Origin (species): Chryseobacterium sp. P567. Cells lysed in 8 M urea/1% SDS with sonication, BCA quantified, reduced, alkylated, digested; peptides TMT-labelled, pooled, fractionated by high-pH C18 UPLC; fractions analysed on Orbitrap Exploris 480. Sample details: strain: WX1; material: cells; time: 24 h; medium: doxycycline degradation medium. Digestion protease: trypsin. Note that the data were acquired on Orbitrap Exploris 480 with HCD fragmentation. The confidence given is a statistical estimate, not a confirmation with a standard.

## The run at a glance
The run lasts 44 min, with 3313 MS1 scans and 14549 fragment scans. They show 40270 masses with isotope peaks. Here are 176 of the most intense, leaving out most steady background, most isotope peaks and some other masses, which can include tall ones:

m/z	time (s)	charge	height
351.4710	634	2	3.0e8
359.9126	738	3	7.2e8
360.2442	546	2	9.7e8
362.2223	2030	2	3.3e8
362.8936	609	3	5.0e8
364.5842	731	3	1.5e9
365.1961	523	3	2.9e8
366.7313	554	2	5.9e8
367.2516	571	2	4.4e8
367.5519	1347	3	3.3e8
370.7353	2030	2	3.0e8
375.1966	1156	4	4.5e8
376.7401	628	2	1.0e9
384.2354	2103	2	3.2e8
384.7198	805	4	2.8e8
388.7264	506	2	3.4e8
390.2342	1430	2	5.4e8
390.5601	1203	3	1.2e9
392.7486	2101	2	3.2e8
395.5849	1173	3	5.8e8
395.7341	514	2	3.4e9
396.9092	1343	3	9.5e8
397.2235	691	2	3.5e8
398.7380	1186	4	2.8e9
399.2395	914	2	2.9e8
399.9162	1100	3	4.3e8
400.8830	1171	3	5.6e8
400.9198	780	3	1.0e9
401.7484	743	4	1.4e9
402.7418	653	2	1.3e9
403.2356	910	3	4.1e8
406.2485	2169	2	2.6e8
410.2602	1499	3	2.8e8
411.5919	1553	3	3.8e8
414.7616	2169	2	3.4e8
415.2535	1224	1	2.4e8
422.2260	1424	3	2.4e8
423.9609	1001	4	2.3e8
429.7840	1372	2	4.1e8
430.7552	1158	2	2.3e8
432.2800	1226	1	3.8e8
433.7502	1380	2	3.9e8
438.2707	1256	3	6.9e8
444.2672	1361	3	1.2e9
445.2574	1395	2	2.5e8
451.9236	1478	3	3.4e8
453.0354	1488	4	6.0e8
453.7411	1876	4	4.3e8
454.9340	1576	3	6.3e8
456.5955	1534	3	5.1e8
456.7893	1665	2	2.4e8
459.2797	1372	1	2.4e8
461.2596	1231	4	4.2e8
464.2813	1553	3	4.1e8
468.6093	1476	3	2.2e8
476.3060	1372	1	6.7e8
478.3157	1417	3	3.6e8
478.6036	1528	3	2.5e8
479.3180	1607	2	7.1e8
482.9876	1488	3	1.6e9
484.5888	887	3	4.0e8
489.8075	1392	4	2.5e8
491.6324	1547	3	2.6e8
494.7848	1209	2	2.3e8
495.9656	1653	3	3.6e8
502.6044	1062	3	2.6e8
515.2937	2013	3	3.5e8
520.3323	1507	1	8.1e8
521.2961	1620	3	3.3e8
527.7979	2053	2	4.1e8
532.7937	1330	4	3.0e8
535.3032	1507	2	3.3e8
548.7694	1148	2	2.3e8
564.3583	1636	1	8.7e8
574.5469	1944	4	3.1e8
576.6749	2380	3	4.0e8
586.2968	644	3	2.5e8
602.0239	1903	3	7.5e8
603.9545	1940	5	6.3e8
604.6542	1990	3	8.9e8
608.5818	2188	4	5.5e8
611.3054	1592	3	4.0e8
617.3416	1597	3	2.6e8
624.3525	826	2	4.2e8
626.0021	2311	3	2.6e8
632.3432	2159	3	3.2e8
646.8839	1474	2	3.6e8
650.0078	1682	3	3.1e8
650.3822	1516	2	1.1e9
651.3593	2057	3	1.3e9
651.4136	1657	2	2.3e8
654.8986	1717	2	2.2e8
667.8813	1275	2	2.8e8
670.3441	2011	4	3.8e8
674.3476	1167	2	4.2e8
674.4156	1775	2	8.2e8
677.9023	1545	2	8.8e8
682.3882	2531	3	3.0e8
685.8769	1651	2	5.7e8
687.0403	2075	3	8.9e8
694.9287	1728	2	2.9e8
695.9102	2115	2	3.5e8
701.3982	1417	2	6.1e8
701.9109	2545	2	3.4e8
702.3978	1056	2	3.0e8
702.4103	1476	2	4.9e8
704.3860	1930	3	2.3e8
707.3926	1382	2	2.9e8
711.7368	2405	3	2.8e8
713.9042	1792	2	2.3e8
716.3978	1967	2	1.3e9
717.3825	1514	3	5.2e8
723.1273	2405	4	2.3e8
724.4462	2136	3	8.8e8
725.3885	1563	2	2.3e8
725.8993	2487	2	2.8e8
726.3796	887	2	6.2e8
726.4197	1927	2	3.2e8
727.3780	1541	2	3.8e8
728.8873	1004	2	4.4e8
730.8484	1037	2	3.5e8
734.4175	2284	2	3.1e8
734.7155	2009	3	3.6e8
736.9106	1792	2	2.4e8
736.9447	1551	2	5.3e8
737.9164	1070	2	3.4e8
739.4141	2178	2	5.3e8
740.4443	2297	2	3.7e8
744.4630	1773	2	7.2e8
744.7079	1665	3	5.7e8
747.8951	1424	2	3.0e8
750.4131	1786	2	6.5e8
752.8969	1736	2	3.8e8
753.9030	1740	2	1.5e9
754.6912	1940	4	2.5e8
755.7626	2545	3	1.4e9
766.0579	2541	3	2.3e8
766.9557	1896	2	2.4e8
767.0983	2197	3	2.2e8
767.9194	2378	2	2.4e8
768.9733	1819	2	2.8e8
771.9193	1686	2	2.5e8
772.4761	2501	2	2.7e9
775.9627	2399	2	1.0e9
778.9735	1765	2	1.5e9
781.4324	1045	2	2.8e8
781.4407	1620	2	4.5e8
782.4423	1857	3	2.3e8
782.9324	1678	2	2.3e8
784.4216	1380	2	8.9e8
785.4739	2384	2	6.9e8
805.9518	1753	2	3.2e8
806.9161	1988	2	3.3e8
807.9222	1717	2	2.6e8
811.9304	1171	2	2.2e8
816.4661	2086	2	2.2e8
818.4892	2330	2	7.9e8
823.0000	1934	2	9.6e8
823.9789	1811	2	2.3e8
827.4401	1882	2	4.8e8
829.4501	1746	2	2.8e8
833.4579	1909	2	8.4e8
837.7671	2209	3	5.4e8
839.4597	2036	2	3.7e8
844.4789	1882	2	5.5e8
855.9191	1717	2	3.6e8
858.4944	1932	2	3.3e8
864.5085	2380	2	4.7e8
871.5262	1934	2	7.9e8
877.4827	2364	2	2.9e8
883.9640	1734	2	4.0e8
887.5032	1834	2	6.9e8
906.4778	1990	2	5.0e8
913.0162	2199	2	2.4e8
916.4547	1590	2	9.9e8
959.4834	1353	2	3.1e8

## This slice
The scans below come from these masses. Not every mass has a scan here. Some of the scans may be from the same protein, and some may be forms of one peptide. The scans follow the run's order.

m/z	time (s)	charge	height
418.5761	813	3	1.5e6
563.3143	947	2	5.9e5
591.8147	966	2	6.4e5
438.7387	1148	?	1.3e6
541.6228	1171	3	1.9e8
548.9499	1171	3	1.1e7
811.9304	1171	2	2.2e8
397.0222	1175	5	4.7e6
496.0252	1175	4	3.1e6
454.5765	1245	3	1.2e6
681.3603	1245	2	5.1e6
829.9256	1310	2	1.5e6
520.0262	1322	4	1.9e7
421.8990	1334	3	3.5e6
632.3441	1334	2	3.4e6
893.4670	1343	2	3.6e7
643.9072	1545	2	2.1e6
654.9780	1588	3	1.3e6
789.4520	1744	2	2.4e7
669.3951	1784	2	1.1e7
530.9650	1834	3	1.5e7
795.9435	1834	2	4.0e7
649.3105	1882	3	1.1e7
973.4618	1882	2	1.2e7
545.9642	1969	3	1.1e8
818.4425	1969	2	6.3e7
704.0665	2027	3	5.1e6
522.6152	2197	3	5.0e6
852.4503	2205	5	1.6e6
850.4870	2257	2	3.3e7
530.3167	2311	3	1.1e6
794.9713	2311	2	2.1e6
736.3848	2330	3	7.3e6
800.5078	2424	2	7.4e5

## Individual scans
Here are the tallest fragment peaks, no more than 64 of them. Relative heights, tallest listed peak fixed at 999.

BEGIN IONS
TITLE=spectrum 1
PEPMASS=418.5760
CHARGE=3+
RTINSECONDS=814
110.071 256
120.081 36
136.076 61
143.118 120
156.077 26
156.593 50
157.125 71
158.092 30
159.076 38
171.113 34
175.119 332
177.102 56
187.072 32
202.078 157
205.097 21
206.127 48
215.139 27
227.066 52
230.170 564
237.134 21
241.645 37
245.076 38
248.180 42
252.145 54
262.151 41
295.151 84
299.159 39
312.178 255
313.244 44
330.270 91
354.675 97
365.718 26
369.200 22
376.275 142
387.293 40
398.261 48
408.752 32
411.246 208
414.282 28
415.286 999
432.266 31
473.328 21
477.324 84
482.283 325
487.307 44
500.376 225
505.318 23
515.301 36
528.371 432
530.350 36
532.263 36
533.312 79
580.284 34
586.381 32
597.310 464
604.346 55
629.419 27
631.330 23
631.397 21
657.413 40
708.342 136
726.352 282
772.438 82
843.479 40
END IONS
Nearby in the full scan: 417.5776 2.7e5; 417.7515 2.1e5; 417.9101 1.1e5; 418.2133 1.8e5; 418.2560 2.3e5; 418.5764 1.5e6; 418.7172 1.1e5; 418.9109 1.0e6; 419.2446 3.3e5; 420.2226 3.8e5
Matched peaks: 175.119 [y1], 312.178 [y2], 156.593 [y2(2+)], 411.246 [y3], 206.127 [y3(2+)], 482.283 [y4], 241.645 [y4(2+)], 597.310 [y5], 299.159 [y5(2+)], 726.352 [y6], 415.286 [b2], 528.371 [b3], 657.413 [b4], 772.438 [b5], 843.479 [b6], 158.092 [y1-NH3], 295.151 [y2-NH3], 580.284 [y5-NH3], 708.342 [y6-H2O], 354.675 [y6-H2O(2+)], 398.261 [b2-NH3], 330.270 [a1], 387.293 [a2], 500.376 [a3], 629.419 [a4], 143.118 [internal GL-CO], 159.076 [internal DA-CO], 171.113 [internal GL], 187.072 [internal DA], 227.066 [internal ED-H2O], 237.134 [internal VH], 245.076 [internal ED], 110.071 [H immonium], 230.170 [intact tag]
Suggested sequence: K(+229.16)GLEDAVHR, probable, 95%
Protein: asparagine synthase (glutamine-hydrolyzing) (EU348_15350, A0A411DQ89, Chryseobacterium indologenes)

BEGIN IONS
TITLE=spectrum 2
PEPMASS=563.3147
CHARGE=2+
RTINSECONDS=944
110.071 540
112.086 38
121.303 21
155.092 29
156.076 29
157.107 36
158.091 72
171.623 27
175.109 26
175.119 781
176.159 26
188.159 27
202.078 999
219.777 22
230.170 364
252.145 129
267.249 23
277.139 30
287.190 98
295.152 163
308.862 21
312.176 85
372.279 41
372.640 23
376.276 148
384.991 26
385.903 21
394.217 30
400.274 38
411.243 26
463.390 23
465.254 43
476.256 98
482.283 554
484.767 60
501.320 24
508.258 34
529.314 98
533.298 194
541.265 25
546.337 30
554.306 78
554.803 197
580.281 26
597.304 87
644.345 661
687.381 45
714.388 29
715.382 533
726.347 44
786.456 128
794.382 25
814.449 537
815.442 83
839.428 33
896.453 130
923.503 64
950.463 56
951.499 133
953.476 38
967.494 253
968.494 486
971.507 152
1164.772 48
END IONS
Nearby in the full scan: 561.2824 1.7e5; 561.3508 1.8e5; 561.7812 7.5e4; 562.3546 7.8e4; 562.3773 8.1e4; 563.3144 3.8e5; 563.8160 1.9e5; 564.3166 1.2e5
Compared with scan 1, this peptide measures about 128.09 Da lighter. Shared peaks include scan 1's y1, y2, y3, y4, y5 and y6. Moved by the same mass: scan 1's b2 to 287.190 (b1 here), b3 to 400.274 (b2 here), b4 to 529.314 (b3 here), b5 to 644.345 (b4 here), b6 to 715.382 (b5 here).
Matched peaks: 175.119 [y1], 312.176 [y2], 411.243 [y3], 482.283 [y4], 597.304 [y5], 726.347 [y6], 839.428 [y7], 287.190 [b1], 400.274 [b2], 529.314 [b3], 644.345 [b4], 715.382 [b5], 814.449 [b6], 951.499 [b7], 476.256 [b7(2+)], 157.107 [y1-H2O], 158.091 [y1-NH3], 295.152 [y2-NH3], 394.217 [y3-NH3], 465.254 [y4-NH3], 580.281 [y5-NH3], 372.279 [a2], 501.320 [a3], 687.381 [a5], 786.456 [a6], 554.306 [parent-H2O(2+)], 554.803 [parent-NH3(2+)], 110.071 [H immonium], 112.086 [R-NH3 immonium], 230.170 [intact tag]
Suggested sequence: (+229.16)-GLEDAVHR, confident, 99%
Protein: asparagine synthase (glutamine-hydrolyzing) (EU348_15350, A0A411DQ89, Chryseobacterium indologenes)

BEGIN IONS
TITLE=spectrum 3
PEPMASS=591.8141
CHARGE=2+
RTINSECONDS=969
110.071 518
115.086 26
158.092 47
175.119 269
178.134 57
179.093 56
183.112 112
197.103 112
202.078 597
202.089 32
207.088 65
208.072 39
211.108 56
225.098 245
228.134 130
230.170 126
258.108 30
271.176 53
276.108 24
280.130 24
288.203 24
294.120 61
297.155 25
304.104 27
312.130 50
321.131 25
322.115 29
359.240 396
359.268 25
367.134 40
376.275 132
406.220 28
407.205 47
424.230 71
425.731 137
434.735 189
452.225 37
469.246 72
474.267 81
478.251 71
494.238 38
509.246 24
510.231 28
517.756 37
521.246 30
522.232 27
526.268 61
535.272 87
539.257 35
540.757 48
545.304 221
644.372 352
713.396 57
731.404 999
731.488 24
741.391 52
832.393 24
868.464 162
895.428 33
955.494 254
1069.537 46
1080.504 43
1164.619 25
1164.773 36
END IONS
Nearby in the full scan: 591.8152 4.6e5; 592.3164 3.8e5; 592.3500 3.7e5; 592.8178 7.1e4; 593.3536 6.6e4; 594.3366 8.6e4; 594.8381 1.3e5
Matched peaks: 175.119 [y1], 288.203 [y2], 359.240 [y3], 474.267 [y4], 545.304 [y5], 644.372 [y6], 731.404 [y7], 868.464 [y8], 434.735 [y8(2+)], 955.494 [y9], 478.251 [y9(2+)], 1069.537 [y10], 535.272 [y10(2+)], 228.134 [b2], 452.225 [b4], 539.257 [b5], 895.428 [b9], 158.092 [y1-NH3], 271.176 [y2-NH3], 713.396 [y7-H2O], 425.731 [y8-H2O(2+)], 469.246 [y9-H2O(2+)], 526.268 [y10-H2O(2+)], 211.108 [b2-NH3], 297.155 [b3-H2O], 521.246 [b5-H2O], 522.232 [b5-NH3], 424.230 [a4], 197.103 [internal SH-CO], 207.088 [internal SH-H2O], 225.098 [internal SH], 258.108 [internal ADA], 294.120 [internal SHS-H2O], 312.130 [internal SHS], 110.071 [H immonium]
Suggested sequence: LNSHSVADALR, confident, 99%
Protein: TonB-dependent receptor (EU348_12575, A0A411DNN0, Chryseobacterium indologenes)

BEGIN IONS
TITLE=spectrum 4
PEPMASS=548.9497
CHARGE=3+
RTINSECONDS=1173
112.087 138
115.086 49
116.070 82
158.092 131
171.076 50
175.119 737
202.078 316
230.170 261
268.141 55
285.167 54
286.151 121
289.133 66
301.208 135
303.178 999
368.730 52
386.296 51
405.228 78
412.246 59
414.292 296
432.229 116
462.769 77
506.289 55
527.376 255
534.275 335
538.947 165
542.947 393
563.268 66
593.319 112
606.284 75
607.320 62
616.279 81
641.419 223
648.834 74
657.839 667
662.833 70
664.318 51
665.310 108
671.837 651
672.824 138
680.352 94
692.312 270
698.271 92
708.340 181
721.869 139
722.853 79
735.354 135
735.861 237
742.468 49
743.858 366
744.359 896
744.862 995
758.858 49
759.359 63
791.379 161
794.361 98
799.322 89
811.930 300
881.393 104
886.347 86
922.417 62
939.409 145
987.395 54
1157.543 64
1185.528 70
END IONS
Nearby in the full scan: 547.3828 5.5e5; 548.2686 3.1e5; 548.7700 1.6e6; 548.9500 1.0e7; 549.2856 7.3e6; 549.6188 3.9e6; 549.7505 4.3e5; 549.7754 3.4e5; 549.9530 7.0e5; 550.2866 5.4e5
Matched peaks: nothing assigned
Suggested sequence: unassigned

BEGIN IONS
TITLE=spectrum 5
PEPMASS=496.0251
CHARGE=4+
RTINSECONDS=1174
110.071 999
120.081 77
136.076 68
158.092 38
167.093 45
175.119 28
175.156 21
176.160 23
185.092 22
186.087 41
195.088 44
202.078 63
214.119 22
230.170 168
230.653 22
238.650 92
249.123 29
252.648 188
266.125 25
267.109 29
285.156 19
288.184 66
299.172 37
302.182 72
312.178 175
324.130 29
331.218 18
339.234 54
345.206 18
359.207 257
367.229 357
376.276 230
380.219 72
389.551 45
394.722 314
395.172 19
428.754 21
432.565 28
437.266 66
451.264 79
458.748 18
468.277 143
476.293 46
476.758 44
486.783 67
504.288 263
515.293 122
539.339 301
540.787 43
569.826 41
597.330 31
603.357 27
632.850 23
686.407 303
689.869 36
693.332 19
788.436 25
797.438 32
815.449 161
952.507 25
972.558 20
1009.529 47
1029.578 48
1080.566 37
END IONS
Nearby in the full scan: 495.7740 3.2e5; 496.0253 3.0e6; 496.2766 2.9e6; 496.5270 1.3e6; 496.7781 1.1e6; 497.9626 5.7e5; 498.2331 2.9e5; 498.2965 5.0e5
Matched peaks: 376.276 [y1], 539.339 [y2], 686.407 [y3], 815.449 [y4], 952.507 [y5], 476.758 [y5(2+)], 1009.529 [y6], 1080.566 [y7], 540.787 [y7(2+)], 597.330 [y8(2+)], 632.850 [y9(2+)], 689.869 [y10(2+)], 367.229 [b1], 504.288 [b2], 252.648 [b2(2+)], 603.357 [b3], 302.182 [b3(2+)], 359.207 [b4(2+)], 788.436 [b5], 394.722 [b5(2+)], 451.264 [b6(2+)], 972.558 [b7], 486.783 [b7(2+)], 1029.578 [b8], 515.293 [b8(2+)], 389.551 [b9(3+)], 432.565 [b10(3+)], 797.438 [y4-H2O], 339.234 [a1], 476.293 [a2], 158.092 [internal NA-CO], 167.093 [internal GH-CO], 186.087 [internal NA], 195.088 [internal GH], 214.119 [internal VN], 266.125 [internal AGH], 267.109 [internal HE], 285.156 [internal VNA], 299.172 [internal NAL], 324.130 [internal GHE], 110.071 [H immonium], 120.081 [F immonium], 136.076 [Y immonium], 230.170 [intact tag]
Suggested sequence: (+229.16)-HHVNALAGHEFYK(+229.16), confident, 99%
Protein: TonB-dependent receptor (EU348_17185, A0A411DR24, Chryseobacterium indologenes)

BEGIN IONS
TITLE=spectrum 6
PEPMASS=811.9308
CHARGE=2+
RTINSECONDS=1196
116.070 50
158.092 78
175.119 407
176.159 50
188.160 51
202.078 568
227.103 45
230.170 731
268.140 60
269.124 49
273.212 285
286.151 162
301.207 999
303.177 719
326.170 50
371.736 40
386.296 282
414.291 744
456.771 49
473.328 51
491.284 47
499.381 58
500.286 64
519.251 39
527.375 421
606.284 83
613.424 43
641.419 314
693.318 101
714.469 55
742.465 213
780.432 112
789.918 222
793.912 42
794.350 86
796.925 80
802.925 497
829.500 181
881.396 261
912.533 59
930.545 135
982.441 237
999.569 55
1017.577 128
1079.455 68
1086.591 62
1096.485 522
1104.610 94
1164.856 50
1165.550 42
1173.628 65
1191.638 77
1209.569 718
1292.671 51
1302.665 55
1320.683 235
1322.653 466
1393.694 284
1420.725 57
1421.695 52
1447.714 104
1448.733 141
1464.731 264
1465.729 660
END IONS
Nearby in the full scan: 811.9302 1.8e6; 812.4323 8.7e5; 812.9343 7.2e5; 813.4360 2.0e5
Matched peaks: 175.119 [y1], 303.177 [y2], 519.251 [y4], 606.284 [y5], 693.318 [y6], 881.396 [y8], 982.441 [y9], 1096.485 [y10], 1209.569 [y11], 1322.653 [y12], 301.207 [b1], 414.291 [b2], 527.375 [b3], 641.419 [b4], 742.465 [b5], 829.500 [b6], 930.545 [b7], 1017.577 [b8], 1104.610 [b9], 1191.638 [b10], 1320.683 [b11], 1448.733 [b12], 158.092 [y1-NH3], 286.151 [y2-NH3], 1079.455 [y10-NH3], 912.533 [b7-H2O], 999.569 [b8-H2O], 1086.591 [b9-H2O], 1173.628 [b10-H2O], 1302.665 [b11-H2O], 273.212 [a1], 386.296 [a2], 499.381 [a3], 613.424 [a4], 714.469 [a5], 802.925 [parent-H2O(2+)], 230.170 [intact tag]
Suggested sequence: (+229.16)-AILNTSTSSSEQR, confident, 99%
Protein: T9SS C-terminal target domain-containing protein (EU348_22255, A0A411DTV6, Chryseobacterium indologenes)

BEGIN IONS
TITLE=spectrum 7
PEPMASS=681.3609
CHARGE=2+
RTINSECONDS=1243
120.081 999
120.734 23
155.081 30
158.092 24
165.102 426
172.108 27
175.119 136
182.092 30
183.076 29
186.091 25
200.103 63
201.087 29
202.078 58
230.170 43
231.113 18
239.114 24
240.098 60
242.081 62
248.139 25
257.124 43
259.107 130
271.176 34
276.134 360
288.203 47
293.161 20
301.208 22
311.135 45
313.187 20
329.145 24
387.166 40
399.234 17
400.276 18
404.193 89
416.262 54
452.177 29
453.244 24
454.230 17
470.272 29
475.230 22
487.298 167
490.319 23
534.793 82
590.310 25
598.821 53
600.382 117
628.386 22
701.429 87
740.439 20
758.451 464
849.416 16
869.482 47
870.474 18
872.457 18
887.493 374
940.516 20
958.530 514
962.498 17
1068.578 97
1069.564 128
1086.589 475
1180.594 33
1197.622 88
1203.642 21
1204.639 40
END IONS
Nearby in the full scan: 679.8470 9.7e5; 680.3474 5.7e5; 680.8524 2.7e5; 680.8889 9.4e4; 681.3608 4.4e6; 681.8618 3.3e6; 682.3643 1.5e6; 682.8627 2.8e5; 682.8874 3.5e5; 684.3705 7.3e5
Matched peaks: 175.119 [y1], 288.203 [y2], 416.262 [y3], 487.298 [y4], 600.382 [y5], 701.429 [y6], 758.451 [y7], 887.493 [y8], 958.530 [y9], 1086.589 [y10], 276.134 [b2], 404.193 [b3], 475.230 [b4], 158.092 [y1-NH3], 271.176 [y2-NH3], 399.234 [y3-NH3], 470.272 [y4-NH3], 740.439 [y7-H2O], 869.482 [y8-H2O], 870.474 [y8-NH3], 940.516 [y9-H2O], 1068.578 [y10-H2O], 1069.564 [y10-NH3], 534.793 [y10-H2O(2+)], 1197.622 [y11-NH3], 598.821 [y11-H2O(2+)], 259.107 [b2-NH3], 387.166 [b3-NH3], 248.139 [a2], 172.108 [internal QA-CO], 183.076 [internal AE-H2O], 200.103 [internal QA], 201.087 [internal AE], 257.124 [internal QQ], 311.135 [internal QAE-H2O], 313.187 [internal IAQ], 329.145 [internal QAE], 120.081 [F immonium]
Suggested sequence: FQQAEGTIAQIR, confident, 99%
Protein: NADP-dependent glyceraldehyde-3-phosphate dehydrogenase (EU348_10230, A0A411DMF2, Chryseobacterium indologenes)

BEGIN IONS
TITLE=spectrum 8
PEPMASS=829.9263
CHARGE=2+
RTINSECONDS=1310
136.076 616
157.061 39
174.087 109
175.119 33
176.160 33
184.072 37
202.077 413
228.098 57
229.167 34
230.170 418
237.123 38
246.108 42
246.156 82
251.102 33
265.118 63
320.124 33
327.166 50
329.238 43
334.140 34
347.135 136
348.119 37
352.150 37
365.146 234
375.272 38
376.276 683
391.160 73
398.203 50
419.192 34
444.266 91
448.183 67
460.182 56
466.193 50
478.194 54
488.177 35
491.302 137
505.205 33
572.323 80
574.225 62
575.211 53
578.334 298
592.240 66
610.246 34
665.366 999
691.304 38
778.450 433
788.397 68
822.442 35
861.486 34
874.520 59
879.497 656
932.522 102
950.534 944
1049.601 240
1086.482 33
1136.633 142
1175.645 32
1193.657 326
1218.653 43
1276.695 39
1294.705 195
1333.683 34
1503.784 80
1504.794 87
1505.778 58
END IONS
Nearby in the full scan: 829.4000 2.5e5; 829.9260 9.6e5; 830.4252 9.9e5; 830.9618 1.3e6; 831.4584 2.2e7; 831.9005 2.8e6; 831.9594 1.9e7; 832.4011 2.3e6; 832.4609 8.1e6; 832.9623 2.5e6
Matched peaks: 376.276 [y1], 491.302 [y2], 578.334 [y3], 665.366 [y4], 778.450 [y5], 879.497 [y6], 950.534 [y7], 1049.601 [y8], 1136.633 [y9], 1193.657 [y10], 1294.705 [y11], 365.146 [b3], 466.193 [b4], 610.246 [b6], 861.486 [y6-H2O], 932.522 [y7-H2O], 1175.645 [y10-H2O], 1276.695 [y11-H2O], 184.072 [b2-H2O], 347.135 [b3-H2O], 348.119 [b3-NH3], 448.183 [b4-H2O], 505.205 [b5-H2O], 592.240 [b6-H2O], 691.304 [b7-H2O], 174.087 [a2], 228.098 [internal TGS-H2O], 237.123 [internal YT-CO], 246.108 [internal TGS], 251.102 [internal SY], 265.118 [internal YT], 334.140 [internal SYT-H2O], 352.150 [internal SYT], 136.076 [Y immonium], 230.170 [intact tag]
Suggested sequence: NSYTGSVATISSDK(+229.16), confident, 99%
Protein: TonB-dependent receptor (EU348_17185, A0A411DR24, Chryseobacterium indologenes)

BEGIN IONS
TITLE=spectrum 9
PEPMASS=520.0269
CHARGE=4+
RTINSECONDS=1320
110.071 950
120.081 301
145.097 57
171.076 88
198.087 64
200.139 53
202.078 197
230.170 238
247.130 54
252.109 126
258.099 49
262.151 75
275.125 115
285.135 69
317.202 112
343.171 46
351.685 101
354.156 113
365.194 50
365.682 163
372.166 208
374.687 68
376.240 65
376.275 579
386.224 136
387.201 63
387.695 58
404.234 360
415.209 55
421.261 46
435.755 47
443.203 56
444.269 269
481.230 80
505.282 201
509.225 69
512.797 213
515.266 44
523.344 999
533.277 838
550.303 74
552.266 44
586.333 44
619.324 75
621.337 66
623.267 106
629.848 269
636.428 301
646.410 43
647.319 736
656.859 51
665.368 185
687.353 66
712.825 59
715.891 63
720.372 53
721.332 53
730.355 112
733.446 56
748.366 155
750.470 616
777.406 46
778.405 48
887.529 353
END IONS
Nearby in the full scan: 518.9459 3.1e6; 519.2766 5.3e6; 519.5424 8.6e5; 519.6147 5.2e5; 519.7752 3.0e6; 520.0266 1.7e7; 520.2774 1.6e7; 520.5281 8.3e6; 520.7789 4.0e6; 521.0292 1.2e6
Matched peaks: 376.275 [y1], 523.344 [y2], 636.428 [y3], 750.470 [y4], 887.529 [y5], 444.269 [y5(2+)], 512.797 [y6(2+)], 586.333 [y7(2+)], 629.848 [y8(2+)], 665.368 [y9(2+)], 715.891 [y10(2+)], 317.202 [b1], 404.234 [b2], 533.277 [b3], 647.319 [b4], 748.366 [b5], 721.332 [b11(2+)], 481.230 [b11(3+)], 733.446 [y4-NH3], 435.755 [y5-NH3(2+)], 621.337 [y8-NH3(2+)], 656.859 [y9-NH3(2+)], 386.224 [b2-H2O], 515.266 [b3-H2O], 730.355 [b5-H2O], 712.825 [b11-NH3(2+)], 376.240 [a2], 505.282 [a3], 619.324 [a4], 720.372 [a5], 247.130 [internal HH-CO], 252.109 [internal HN], 275.125 [internal HH], 285.135 [internal FH], 354.156 [internal SFH-H2O], 365.194 [internal HNI], 372.166 [internal SFH], 443.203 [internal ASFH], 509.225 [internal SFHH], 110.071 [H immonium], 120.081 [F immonium], 230.170 [intact tag]
Suggested sequence: (+229.16)-SSENTASFHHNIFK(+229.16), confident, 99%
Protein: NADP-dependent glyceraldehyde-3-phosphate dehydrogenase (EU348_10230, A0A411DMF2, Chryseobacterium indologenes)

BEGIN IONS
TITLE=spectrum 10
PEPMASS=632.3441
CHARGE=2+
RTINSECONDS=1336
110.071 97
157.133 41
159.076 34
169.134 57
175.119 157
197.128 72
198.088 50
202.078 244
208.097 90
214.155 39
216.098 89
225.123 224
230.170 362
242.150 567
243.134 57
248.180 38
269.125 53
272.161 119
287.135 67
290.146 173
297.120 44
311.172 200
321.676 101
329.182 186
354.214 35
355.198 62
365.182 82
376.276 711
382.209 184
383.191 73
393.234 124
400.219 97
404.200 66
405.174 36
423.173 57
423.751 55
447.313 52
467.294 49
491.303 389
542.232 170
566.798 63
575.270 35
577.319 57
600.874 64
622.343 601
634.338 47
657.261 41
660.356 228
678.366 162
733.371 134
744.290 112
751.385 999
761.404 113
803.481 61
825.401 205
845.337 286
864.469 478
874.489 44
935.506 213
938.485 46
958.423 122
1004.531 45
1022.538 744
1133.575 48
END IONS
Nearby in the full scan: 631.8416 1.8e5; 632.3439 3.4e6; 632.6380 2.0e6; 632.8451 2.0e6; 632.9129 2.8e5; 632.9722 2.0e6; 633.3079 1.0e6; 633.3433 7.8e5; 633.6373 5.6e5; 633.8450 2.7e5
Matched peaks: 376.276 [y1], 491.303 [y2], 622.343 [y3], 751.385 [y4], 864.469 [y5], 935.506 [y6], 1022.538 [y7], 242.150 [b2], 329.182 [b3], 400.219 [b4], 733.371 [y4-H2O], 1004.531 [y7-H2O], 1133.575 [y8-NH3], 566.798 [y8-H2O(2+)], 225.123 [b2-NH3], 311.172 [b3-H2O], 382.209 [b4-H2O], 383.191 [b4-NH3], 214.155 [a2], 159.076 [internal SA], 198.088 [internal QS-H2O], 216.098 [internal QS], 243.134 [internal IE], 269.125 [internal QSA-H2O], 272.161 [internal SAI], 287.135 [internal QSA], 230.170 [intact tag]
Suggested sequence: LQSAIEMDK(+229.16), confident, 99%
Protein: Uridylate kinase (pyrH, A0A411DTJ0, Chryseobacterium indologenes)

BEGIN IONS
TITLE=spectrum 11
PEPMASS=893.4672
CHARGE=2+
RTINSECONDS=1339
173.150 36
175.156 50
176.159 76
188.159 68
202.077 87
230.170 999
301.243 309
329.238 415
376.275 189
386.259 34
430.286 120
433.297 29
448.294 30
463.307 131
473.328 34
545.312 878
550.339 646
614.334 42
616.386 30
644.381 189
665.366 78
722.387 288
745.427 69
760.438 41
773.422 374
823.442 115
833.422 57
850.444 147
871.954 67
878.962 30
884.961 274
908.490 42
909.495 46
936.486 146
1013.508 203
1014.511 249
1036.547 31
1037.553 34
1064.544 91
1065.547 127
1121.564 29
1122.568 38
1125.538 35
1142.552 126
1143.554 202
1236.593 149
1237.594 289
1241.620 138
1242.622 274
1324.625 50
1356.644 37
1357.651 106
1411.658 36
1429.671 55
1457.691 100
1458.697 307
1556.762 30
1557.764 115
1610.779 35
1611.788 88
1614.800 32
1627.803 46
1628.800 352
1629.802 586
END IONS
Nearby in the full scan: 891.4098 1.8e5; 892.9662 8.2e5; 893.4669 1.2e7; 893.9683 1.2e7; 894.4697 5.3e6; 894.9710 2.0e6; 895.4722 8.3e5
Matched peaks: 376.275 [y1], 463.307 [y2], 550.339 [y3], 665.366 [y4], 722.387 [y5], 850.444 [y6], 1013.508 [y7], 1142.552 [y8], 1241.620 [y9], 1356.644 [y10], 1457.691 [y11], 329.238 [b1], 430.286 [b2], 545.312 [b3], 644.381 [b4], 773.422 [b5], 936.486 [b6], 1064.544 [b7], 1121.564 [b8], 1236.593 [b9], 833.422 [y6-NH3], 301.243 [a1], 616.386 [a4], 745.427 [a5], 908.490 [a6], 1036.547 [a7], 884.961 [parent-NH3(2+)], 230.170 [intact tag], 909.495 [a6 isotope], 1014.511 [y7 isotope], 1037.553 [a7 isotope], 1122.568 [b8 isotope]
Suggested sequence: (+229.16)-VTDVEYQGDSSK(+229.16), confident, 99%
Protein: PSP1 C-terminal domain-containing protein (EG352_15770, A0AAD0YXK6, Chryseobacterium indologenes)

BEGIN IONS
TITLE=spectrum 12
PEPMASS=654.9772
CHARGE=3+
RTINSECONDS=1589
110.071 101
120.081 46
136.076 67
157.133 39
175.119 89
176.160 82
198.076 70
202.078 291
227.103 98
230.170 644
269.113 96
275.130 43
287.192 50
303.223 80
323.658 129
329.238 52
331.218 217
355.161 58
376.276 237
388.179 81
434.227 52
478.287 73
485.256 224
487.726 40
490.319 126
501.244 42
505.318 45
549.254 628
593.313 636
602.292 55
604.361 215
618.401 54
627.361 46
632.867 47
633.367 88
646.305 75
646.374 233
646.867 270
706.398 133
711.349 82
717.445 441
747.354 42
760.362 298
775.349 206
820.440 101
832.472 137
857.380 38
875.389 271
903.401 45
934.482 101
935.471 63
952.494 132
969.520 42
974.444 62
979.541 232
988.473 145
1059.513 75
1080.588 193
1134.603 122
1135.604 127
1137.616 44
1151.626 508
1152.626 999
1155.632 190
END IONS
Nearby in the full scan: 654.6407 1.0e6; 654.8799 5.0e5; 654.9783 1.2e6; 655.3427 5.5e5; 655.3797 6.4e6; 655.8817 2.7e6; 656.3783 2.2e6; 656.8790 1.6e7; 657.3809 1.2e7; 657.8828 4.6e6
Matched peaks: 175.119 [y1], 501.244 [y3], 602.292 [y4], 760.362 [y6], 875.389 [y7], 988.473 [y8], 1059.513 [y9], 287.192 [b1], 434.227 [b2], 549.254 [b3], 646.305 [b4], 775.349 [b5], 903.401 [b6], 974.444 [b7], 857.380 [y7-H2O], 485.256 [b3-CH4SO], 711.349 [b5-CH4SO], 747.354 [a5], 355.161 [internal PEQ], 136.076 [Y immonium], 230.170 [intact tag]
Suggested sequence: (+229.16)-GM(+15.99)DPEQALDGTTYYR isolated at M+1, confident, 99%
Protein: TonB-dependent receptor (EU348_17185, A0A411DR24, Chryseobacterium indologenes)

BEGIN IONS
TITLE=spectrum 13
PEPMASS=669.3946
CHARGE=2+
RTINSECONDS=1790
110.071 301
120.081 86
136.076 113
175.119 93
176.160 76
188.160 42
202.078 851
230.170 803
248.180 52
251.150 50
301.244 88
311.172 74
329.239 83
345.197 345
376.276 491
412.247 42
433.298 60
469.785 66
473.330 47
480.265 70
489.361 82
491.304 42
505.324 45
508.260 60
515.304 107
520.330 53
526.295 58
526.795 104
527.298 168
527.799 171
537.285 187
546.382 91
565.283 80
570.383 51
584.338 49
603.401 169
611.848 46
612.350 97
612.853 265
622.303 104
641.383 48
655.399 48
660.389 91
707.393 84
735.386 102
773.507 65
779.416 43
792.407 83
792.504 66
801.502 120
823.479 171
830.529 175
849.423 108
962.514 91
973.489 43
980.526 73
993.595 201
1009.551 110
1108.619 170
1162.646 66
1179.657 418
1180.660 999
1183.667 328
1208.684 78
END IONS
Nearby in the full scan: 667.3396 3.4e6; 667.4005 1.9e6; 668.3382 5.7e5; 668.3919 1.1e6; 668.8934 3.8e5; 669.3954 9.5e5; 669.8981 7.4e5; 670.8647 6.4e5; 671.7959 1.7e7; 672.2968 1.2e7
Matched peaks: 376.276 [y1], 489.361 [y2], 546.382 [y3], 603.401 [y4], 773.507 [y6], 830.529 [y7], 993.595 [y8], 345.197 [b1], 508.260 [b2], 565.283 [b3], 622.303 [b4], 735.386 [b5], 792.407 [b6], 849.423 [b7], 962.514 [b8], 480.265 [a2], 537.285 [a3], 707.393 [a5], 660.389 [parent-H2O(2+)], 136.076 [Y immonium], 230.170 [intact tag]
Suggested sequence: (+229.16)-DYGGLGGLK(+229.16), confident, 99%
Protein: TonB-dependent receptor (EU348_12575, A0A411DNN0, Chryseobacterium indologenes)

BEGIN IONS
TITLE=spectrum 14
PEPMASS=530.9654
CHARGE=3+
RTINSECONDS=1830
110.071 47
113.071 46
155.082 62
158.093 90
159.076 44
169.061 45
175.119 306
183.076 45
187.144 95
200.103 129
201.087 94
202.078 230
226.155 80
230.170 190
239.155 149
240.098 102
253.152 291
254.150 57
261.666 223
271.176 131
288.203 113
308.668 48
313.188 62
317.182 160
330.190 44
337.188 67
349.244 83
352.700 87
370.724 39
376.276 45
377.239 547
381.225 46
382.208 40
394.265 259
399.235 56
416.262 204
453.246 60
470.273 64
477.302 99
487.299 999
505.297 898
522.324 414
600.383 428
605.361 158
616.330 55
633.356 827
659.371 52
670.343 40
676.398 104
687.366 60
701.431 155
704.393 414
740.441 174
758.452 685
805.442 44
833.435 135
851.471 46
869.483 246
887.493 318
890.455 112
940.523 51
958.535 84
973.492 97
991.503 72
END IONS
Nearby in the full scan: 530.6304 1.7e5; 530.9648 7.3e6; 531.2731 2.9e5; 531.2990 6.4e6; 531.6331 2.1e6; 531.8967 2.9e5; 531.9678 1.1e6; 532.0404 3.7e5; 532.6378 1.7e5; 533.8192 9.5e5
Relative to scan 7, the neutral mass is about 229.17 Da heavier. Recurring here: that scan's y2, y3, y4, y5, y6, y7, y8 and y9. Moved by the same mass: scan 7's b2 to 505.297, b3 to 633.356, b4 to 704.393.
Matched peaks: 175.119 [y1], 288.203 [y2], 416.262 [y3], 487.299 [y4], 600.383 [y5], 701.431 [y6], 758.452 [y7], 887.493 [y8], 958.535 [y9], 377.239 [b1], 505.297 [b2], 633.356 [b3], 704.393 [b4], 833.435 [b5], 890.455 [b6], 991.503 [b7], 158.093 [y1-NH3], 271.176 [y2-NH3], 399.235 [y3-NH3], 470.273 [y4-NH3], 740.441 [y7-H2O], 370.724 [y7-H2O(2+)], 869.483 [y8-H2O], 940.523 [y9-H2O], 616.330 [b3-NH3], 687.366 [b4-NH3], 973.492 [b7-H2O], 349.244 [a1], 477.302 [a2], 605.361 [a3], 676.398 [a4], 805.442 [a5], 159.076 [internal GT], 183.076 [internal AE-H2O], 200.103 [internal QA], 201.087 [internal AE], 313.188 [internal IAQ], 230.170 [intact tag]
Suggested sequence: (+229.16)-FQQAEGTIAQIR, confident, 99%
Protein: NADP-dependent glyceraldehyde-3-phosphate dehydrogenase (EU348_10230, A0A411DMF2, Chryseobacterium indologenes)

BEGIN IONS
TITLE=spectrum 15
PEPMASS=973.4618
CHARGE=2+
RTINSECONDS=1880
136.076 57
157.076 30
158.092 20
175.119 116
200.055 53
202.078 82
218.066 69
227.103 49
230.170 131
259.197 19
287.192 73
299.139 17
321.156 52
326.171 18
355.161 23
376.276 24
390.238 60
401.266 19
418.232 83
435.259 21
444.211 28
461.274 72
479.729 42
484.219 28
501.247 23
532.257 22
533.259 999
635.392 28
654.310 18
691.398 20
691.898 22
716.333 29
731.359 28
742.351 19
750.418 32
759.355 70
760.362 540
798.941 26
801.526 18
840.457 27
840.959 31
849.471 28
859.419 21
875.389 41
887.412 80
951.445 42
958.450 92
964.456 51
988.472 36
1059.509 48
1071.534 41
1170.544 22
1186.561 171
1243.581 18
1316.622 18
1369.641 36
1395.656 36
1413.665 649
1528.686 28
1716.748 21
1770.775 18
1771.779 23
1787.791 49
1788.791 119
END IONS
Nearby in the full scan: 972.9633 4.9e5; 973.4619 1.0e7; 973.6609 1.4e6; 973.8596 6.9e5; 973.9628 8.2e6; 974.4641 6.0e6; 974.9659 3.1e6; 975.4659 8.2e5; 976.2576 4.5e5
Matched peaks: 175.119 [y1], 501.247 [y3], 760.362 [y6], 875.389 [y7], 988.472 [y8], 1059.509 [y9], 1316.622 [y11], 1413.665 [y12], 1528.686 [y13], 287.192 [b1], 418.232 [b2], 533.259 [b3], 759.355 [b5], 887.412 [b6], 958.450 [b7], 1071.534 [b8], 1186.561 [b9], 1243.581 [b10], 158.092 [y1-NH3], 321.156 [y2-NH3], 484.219 [y3-NH3], 742.351 [y6-H2O], 1170.544 [y10-NH3], 1395.656 [y12-H2O], 259.197 [a1], 390.238 [a2], 731.359 [a5], 859.419 [a6], 964.456 [parent-H2O(2+)], 227.103 [internal PE], 355.161 [internal PEQ], 654.310 [internal PEQALD], 136.076 [Y immonium], 230.170 [intact tag]
Suggested sequence: (+229.16)-GMDPEQALDGTTYYR, confident, 99%
Protein: TonB-dependent receptor (EU348_17185, A0A411DR24, Chryseobacterium indologenes)

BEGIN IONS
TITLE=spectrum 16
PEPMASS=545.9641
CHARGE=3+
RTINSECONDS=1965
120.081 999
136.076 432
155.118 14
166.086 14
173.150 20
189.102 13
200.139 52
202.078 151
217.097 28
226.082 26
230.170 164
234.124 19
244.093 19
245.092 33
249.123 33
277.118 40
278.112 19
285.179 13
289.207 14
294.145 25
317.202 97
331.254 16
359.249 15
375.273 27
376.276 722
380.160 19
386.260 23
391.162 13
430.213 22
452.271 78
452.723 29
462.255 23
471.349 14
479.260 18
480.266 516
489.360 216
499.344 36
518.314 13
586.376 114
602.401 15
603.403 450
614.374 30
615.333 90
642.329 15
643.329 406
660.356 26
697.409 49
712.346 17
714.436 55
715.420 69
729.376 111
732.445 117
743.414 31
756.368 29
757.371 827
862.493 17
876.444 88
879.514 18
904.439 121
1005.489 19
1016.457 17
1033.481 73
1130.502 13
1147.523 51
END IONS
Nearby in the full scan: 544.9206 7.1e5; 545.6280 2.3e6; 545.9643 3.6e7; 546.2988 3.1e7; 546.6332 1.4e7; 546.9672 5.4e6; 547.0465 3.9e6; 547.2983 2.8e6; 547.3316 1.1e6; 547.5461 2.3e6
Matched peaks: 376.276 [y1], 489.360 [y2], 603.403 [y3], 732.445 [y4], 879.514 [y5], 317.202 [b1], 480.266 [b2], 643.329 [b3], 757.371 [b4], 904.439 [b5], 1033.481 [b6], 1147.523 [b7], 359.249 [y1-NH3], 471.349 [y2-H2O], 586.376 [y3-NH3], 714.436 [y4-H2O], 715.420 [y4-NH3], 862.493 [y5-NH3], 462.255 [b2-H2O], 1016.457 [b6-NH3], 1130.502 [b7-NH3], 289.207 [a1], 452.271 [a2], 615.333 [a3], 729.376 [a4], 876.444 [a5], 1005.489 [a6], 226.082 [internal EN-H2O], 244.093 [internal EN], 249.123 [internal FE-CO], 277.118 [internal FE], 278.112 [internal YN], 391.162 [internal NFE], 120.081 [F immonium], 136.076 [Y immonium], 230.170 [intact tag]
Suggested sequence: (+229.16)-SYYNFENIK(+229.16), confident, 99%
Protein: 3-isopropylmalate dehydrogenase (leuB, A0A411DMT0, Chryseobacterium indologenes)

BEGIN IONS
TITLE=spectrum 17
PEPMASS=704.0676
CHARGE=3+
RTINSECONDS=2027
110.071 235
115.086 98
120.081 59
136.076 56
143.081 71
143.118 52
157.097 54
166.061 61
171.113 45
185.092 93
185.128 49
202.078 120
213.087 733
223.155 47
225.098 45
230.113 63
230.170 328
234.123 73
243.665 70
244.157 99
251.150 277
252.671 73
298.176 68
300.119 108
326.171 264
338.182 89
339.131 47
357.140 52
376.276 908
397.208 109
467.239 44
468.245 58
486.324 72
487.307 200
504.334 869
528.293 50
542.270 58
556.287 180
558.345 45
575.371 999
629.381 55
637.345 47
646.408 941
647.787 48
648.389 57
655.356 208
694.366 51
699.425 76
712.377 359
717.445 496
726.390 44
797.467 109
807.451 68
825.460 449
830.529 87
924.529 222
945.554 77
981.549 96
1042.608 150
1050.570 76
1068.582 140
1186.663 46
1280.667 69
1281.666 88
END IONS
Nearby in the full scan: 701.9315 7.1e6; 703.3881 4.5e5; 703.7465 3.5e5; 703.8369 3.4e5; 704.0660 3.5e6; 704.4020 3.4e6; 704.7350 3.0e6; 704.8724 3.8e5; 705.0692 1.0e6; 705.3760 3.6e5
Matched peaks: 376.276 [y1], 504.334 [y2], 252.671 [y2(2+)], 575.371 [y3], 646.408 [y4], 717.445 [y5], 830.529 [y6], 945.554 [y7], 1042.608 [y8], 1186.663 [y10], 251.150 [b2], 338.182 [b3], 556.287 [b5], 655.356 [b6], 712.377 [b7], 825.460 [b8], 924.529 [b9], 981.549 [b10], 1068.582 [b11], 1280.667 [b13], 486.324 [y2-H2O], 487.307 [y2-NH3], 244.157 [y2-NH3(2+)], 558.345 [y3-NH3], 629.381 [y4-NH3], 467.239 [b4-H2O], 234.123 [b4-H2O(2+)], 637.345 [b6-H2O], 694.366 [b7-H2O], 807.451 [b8-H2O], 1050.570 [b11-H2O], 223.155 [a2], 528.293 [a5], 797.467 [a8], 115.086 [internal AA-CO], 143.081 [internal AA], 143.118 [internal AV-CO], 157.097 [internal VG], 171.113 [internal AV], 185.092 [internal SP], 185.128 [internal LA], 213.087 [internal PD], 225.098 [internal HS], 300.119 [internal SPD], 326.171 [internal PDL], 357.140 [internal GSPD], 397.208 [internal PDLA], 468.245 [internal PDLAA], 110.071 [H immonium], 120.081 [F immonium], 230.170 [intact tag], 1281.666 [b13 isotope]
Suggested sequence: LHSFAVGLVGSPDLAAAQK(+229.16), confident, 99%
Protein: asparagine synthase (glutamine-hydrolyzing) (EU348_15350, A0A411DQ89, Chryseobacterium indologenes)

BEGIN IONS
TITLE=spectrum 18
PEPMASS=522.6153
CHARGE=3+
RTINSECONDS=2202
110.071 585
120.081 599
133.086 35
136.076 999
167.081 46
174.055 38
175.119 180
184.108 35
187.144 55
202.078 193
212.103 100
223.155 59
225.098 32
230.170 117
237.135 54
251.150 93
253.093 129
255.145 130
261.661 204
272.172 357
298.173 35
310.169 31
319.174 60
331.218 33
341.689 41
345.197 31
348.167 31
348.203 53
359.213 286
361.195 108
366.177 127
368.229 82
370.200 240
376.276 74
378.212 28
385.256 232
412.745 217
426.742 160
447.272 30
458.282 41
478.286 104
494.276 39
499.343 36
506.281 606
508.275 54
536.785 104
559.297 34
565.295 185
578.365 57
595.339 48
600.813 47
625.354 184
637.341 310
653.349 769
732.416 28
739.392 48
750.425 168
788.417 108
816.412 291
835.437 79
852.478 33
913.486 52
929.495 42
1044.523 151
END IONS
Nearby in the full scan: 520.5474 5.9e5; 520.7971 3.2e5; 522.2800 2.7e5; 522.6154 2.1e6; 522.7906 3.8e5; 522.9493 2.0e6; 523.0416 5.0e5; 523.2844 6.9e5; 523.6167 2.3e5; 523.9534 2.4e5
Matched peaks: nothing assigned
Suggested sequence: unknown

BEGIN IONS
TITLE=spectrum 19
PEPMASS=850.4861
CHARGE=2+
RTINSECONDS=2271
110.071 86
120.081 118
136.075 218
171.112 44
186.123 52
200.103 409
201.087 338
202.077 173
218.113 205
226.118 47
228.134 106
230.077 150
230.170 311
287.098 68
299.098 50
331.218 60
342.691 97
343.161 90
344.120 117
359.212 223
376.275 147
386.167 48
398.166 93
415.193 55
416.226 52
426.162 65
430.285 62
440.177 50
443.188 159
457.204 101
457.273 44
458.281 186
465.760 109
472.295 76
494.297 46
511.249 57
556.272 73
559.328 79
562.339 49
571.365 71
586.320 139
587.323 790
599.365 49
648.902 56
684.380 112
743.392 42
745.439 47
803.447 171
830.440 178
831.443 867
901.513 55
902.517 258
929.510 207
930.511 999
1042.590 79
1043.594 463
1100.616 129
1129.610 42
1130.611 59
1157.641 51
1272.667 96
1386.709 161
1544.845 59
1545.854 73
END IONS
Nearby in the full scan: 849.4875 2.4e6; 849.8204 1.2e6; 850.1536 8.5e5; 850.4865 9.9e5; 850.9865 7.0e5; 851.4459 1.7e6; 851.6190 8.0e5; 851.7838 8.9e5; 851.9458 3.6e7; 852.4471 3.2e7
Matched peaks: 376.275 [y1], 562.339 [y3], 1129.610 [y8], 359.212 [b1], 472.295 [b2], 571.365 [b3], 331.218 [a1], 120.081 [F immonium], 136.075 [Y immonium], 230.170 [intact tag]
Suggested sequence: (+229.16)-ELVSGIYFGEK(+229.16), likely, 70%
Protein: 3-isopropylmalate dehydrogenase (leuB, A0A411DMT0, Chryseobacterium indologenes), if the peptide is right

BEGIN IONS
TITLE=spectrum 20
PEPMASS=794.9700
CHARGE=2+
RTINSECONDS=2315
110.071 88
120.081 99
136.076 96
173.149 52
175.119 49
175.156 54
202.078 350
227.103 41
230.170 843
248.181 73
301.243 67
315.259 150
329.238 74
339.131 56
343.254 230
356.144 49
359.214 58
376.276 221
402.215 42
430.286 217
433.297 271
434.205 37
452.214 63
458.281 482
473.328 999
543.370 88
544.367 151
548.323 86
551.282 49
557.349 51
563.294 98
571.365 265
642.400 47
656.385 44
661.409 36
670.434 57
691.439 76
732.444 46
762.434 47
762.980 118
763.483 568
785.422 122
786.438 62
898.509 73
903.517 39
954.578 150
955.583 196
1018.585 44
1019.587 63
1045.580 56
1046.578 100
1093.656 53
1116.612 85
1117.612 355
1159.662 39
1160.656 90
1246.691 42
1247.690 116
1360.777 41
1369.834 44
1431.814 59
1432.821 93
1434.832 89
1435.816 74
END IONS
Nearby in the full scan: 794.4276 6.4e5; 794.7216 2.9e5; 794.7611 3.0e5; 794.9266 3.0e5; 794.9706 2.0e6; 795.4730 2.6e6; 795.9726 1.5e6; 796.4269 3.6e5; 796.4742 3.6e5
Matched peaks: 376.276 [y1], 473.328 [y2], 544.367 [y3], 691.439 [y4], 1159.662 [y8], 1246.691 [y9], 343.254 [b1], 430.286 [b2], 656.385 [b4], 785.422 [b5], 898.509 [b6], 1045.580 [b7], 1116.612 [b8], 458.281 [y6-H2O(2+)], 315.259 [a1], 356.144 [internal PEE], 120.081 [F immonium], 230.170 [intact tag]
Suggested sequence: (+229.16)-ISPEEIFAPK(+229.16), confident, 99%
Protein: T9SS C-terminal target domain-containing protein (EU348_22255, A0A411DTV6, Chryseobacterium indologenes)

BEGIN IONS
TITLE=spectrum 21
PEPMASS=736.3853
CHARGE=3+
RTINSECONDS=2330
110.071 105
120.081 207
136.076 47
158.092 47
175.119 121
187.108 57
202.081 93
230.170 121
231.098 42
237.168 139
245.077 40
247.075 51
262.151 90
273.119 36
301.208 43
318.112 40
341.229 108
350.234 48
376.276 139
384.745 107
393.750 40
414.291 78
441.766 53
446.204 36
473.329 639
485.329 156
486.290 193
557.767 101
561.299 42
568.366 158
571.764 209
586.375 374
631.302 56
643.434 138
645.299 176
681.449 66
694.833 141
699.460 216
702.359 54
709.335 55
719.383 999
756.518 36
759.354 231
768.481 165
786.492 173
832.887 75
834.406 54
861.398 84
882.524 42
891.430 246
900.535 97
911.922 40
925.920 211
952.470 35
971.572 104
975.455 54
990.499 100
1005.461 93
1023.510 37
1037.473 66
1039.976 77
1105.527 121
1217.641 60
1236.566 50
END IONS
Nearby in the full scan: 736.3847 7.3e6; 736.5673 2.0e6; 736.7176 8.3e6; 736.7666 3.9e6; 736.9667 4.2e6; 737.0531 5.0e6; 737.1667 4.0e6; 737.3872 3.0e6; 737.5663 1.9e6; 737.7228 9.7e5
Matched peaks: 175.119 [y1], 719.383 [y6], 834.406 [y7], 891.430 [y8], 990.499 [y9], 1105.527 [y10], 1236.566 [y11], 301.208 [b1], 414.291 [b2], 485.329 [b3], 586.375 [b4], 699.460 [b5], 786.492 [b6], 900.535 [b7], 971.572 [b8], 1217.641 [b10], 158.092 [y1-NH3], 702.359 [y6-NH3], 645.299 [y12-H2O(2+)], 568.366 [b4-H2O], 681.449 [b5-H2O], 768.481 [b6-H2O], 882.524 [b7-H2O], 202.081 [internal SN], 247.075 [internal MD], 273.119 [internal SNA], 318.112 [internal AMD], 446.204 [internal PSNF], 120.081 [F immonium], 230.170 [intact tag]
Suggested sequence: (+229.16)-AIATLSNAMDVGDPSNFVR, confident, 99%
Protein: Threonine synthase (EG352_11445, A0AAD0YW29, Chryseobacterium indologenes)

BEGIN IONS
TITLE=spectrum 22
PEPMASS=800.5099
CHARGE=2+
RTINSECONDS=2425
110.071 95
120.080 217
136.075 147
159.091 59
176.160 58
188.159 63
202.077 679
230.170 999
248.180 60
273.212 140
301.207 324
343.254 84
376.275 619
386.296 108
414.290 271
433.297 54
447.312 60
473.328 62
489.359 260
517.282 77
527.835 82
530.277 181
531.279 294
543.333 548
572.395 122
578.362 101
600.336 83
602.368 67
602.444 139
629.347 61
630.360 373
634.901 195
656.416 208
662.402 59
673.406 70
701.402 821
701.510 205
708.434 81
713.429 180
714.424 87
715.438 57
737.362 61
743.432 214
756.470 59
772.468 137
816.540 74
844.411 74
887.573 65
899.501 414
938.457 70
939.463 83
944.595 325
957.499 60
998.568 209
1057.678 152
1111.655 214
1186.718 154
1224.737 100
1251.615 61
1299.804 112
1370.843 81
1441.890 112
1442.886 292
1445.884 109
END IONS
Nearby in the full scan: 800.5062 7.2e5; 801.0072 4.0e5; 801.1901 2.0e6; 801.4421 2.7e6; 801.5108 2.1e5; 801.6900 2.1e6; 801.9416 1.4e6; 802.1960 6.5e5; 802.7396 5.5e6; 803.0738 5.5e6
Matched peaks: 376.275 [y1], 489.359 [y2], 602.444 [y3], 701.510 [y4], 816.540 [y5], 887.573 [y6], 944.595 [y7], 1057.678 [y8], 1186.718 [y9], 1299.804 [y10], 301.207 [b1], 414.290 [b2], 543.333 [b3], 656.416 [b4], 899.501 [b7], 998.568 [b8], 1111.655 [b9], 1224.737 [b10], 273.212 [a1], 386.296 [a2], 230.170 [intact tag]
Suggested sequence: (+229.16)-AIEIGADVILK(+229.16), confident, 99%
Protein: Uridylate kinase (pyrH, A0A411DTJ0, Chryseobacterium indologenes)

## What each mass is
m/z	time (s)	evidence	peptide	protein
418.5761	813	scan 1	K(+229.16)GLEDAVHR	asparagine synthase (glutamine-hydrolyzing) (A0A411DQ89)
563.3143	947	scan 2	(+229.16)-GLEDAVHR	asparagine synthase (glutamine-hydrolyzing) (A0A411DQ89)
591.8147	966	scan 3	LNSHSVADALR	TonB-dependent receptor (A0A411DNN0)
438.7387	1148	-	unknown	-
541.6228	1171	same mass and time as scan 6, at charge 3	(+229.16)-AILNTSTSSSEQR	T9SS C-terminal target domain-containing protein (A0A411DTV6)
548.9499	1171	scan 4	unknown	-
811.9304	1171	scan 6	(+229.16)-AILNTSTSSSEQR	T9SS C-terminal target domain-containing protein (A0A411DTV6)
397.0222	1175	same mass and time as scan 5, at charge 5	(+229.16)-HHVNALAGHEFYK(+229.16)	TonB-dependent receptor (A0A411DR24)
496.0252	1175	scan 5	(+229.16)-HHVNALAGHEFYK(+229.16)	TonB-dependent receptor (A0A411DR24)
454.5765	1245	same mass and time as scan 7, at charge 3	FQQAEGTIAQIR	NADP-dependent glyceraldehyde-3-phosphate dehydrogenase (A0A411DMF2)
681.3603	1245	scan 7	FQQAEGTIAQIR	NADP-dependent glyceraldehyde-3-phosphate dehydrogenase (A0A411DMF2)
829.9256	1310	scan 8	NSYTGSVATISSDK(+229.16)	TonB-dependent receptor (A0A411DR24)
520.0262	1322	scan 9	(+229.16)-SSENTASFHHNIFK(+229.16)	NADP-dependent glyceraldehyde-3-phosphate dehydrogenase (A0A411DMF2)
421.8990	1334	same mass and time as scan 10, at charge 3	LQSAIEMDK(+229.16)	pyrH
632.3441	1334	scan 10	LQSAIEMDK(+229.16)	pyrH
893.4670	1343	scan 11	(+229.16)-VTDVEYQGDSSK(+229.16)	PSP1 C-terminal domain-containing protein (A0AAD0YXK6)
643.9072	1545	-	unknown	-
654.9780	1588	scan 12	(+229.16)-GM(+15.99)DPEQALDGTTYYR isolated at M+1	TonB-dependent receptor (A0A411DR24)
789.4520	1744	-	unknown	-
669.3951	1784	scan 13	(+229.16)-DYGGLGGLK(+229.16)	TonB-dependent receptor (A0A411DNN0)
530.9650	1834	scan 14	(+229.16)-FQQAEGTIAQIR	NADP-dependent glyceraldehyde-3-phosphate dehydrogenase (A0A411DMF2)
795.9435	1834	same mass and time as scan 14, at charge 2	(+229.16)-FQQAEGTIAQIR	NADP-dependent glyceraldehyde-3-phosphate dehydrogenase (A0A411DMF2)
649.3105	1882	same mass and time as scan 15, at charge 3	(+229.16)-GMDPEQALDGTTYYR	TonB-dependent receptor (A0A411DR24)
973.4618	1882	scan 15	(+229.16)-GMDPEQALDGTTYYR	TonB-dependent receptor (A0A411DR24)
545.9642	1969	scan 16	(+229.16)-SYYNFENIK(+229.16)	leuB
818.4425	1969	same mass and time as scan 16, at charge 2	(+229.16)-SYYNFENIK(+229.16)	leuB
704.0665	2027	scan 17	LHSFAVGLVGSPDLAAAQK(+229.16)	asparagine synthase (glutamine-hydrolyzing) (A0A411DQ89)
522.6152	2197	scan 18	unknown	-
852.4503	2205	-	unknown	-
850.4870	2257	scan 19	(+229.16)-ELVSGIYFGEK(+229.16) (uncertain)	leuB, if the peptide is right
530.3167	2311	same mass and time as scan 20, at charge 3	(+229.16)-ISPEEIFAPK(+229.16)	T9SS C-terminal target domain-containing protein (A0A411DTV6)
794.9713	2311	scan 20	(+229.16)-ISPEEIFAPK(+229.16)	T9SS C-terminal target domain-containing protein (A0A411DTV6)
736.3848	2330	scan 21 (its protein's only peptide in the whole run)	(+229.16)-AIATLSNAMDVGDPSNFVR	Threonine synthase (A0AAD0YW29) (rests on one peptide)
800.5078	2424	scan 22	(+229.16)-AIEIGADVILK(+229.16)	pyrH

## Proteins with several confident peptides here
- Scans 1, 2 and 17: 3 peptides of asparagine synthase (glutamine-hydrolyzing) (EU348_15350, A0A411DQ89, Chryseobacterium indologenes). These scans cover residues 214-222 and 268-286 of its 555 residues.
- Scans 3 and 13: 2 peptides of TonB-dependent receptor (EU348_12575, A0A411DNN0, Chryseobacterium indologenes). These scans cover residues 67-77 and 86-94 of its 678 residues.
- Scans 5, 8, 12 and 15: 3 peptides of TonB-dependent receptor (EU348_17185, A0A411DR24, Chryseobacterium indologenes). These scans cover residues 57-70, 490-502 and 948-962 of its 977 residues.
- Scans 6 and 20: 2 peptides of T9SS C-terminal target domain-containing protein (EU348_22255, A0A411DTV6, Chryseobacterium indologenes). These scans cover residues 62-84 of its 227 residues.
- Scans 7, 9 and 14: 2 peptides of NADP-dependent glyceraldehyde-3-phosphate dehydrogenase (EU348_10230, A0A411DMF2, Chryseobacterium indologenes). These scans cover residues 2-15 and 165-176 of its 543 residues.
- Scans 10 and 22: 2 peptides of Uridylate kinase (pyrH, A0A411DTJ0, Chryseobacterium indologenes). These scans cover residues 98-106 and 147-157 of its 235 residues.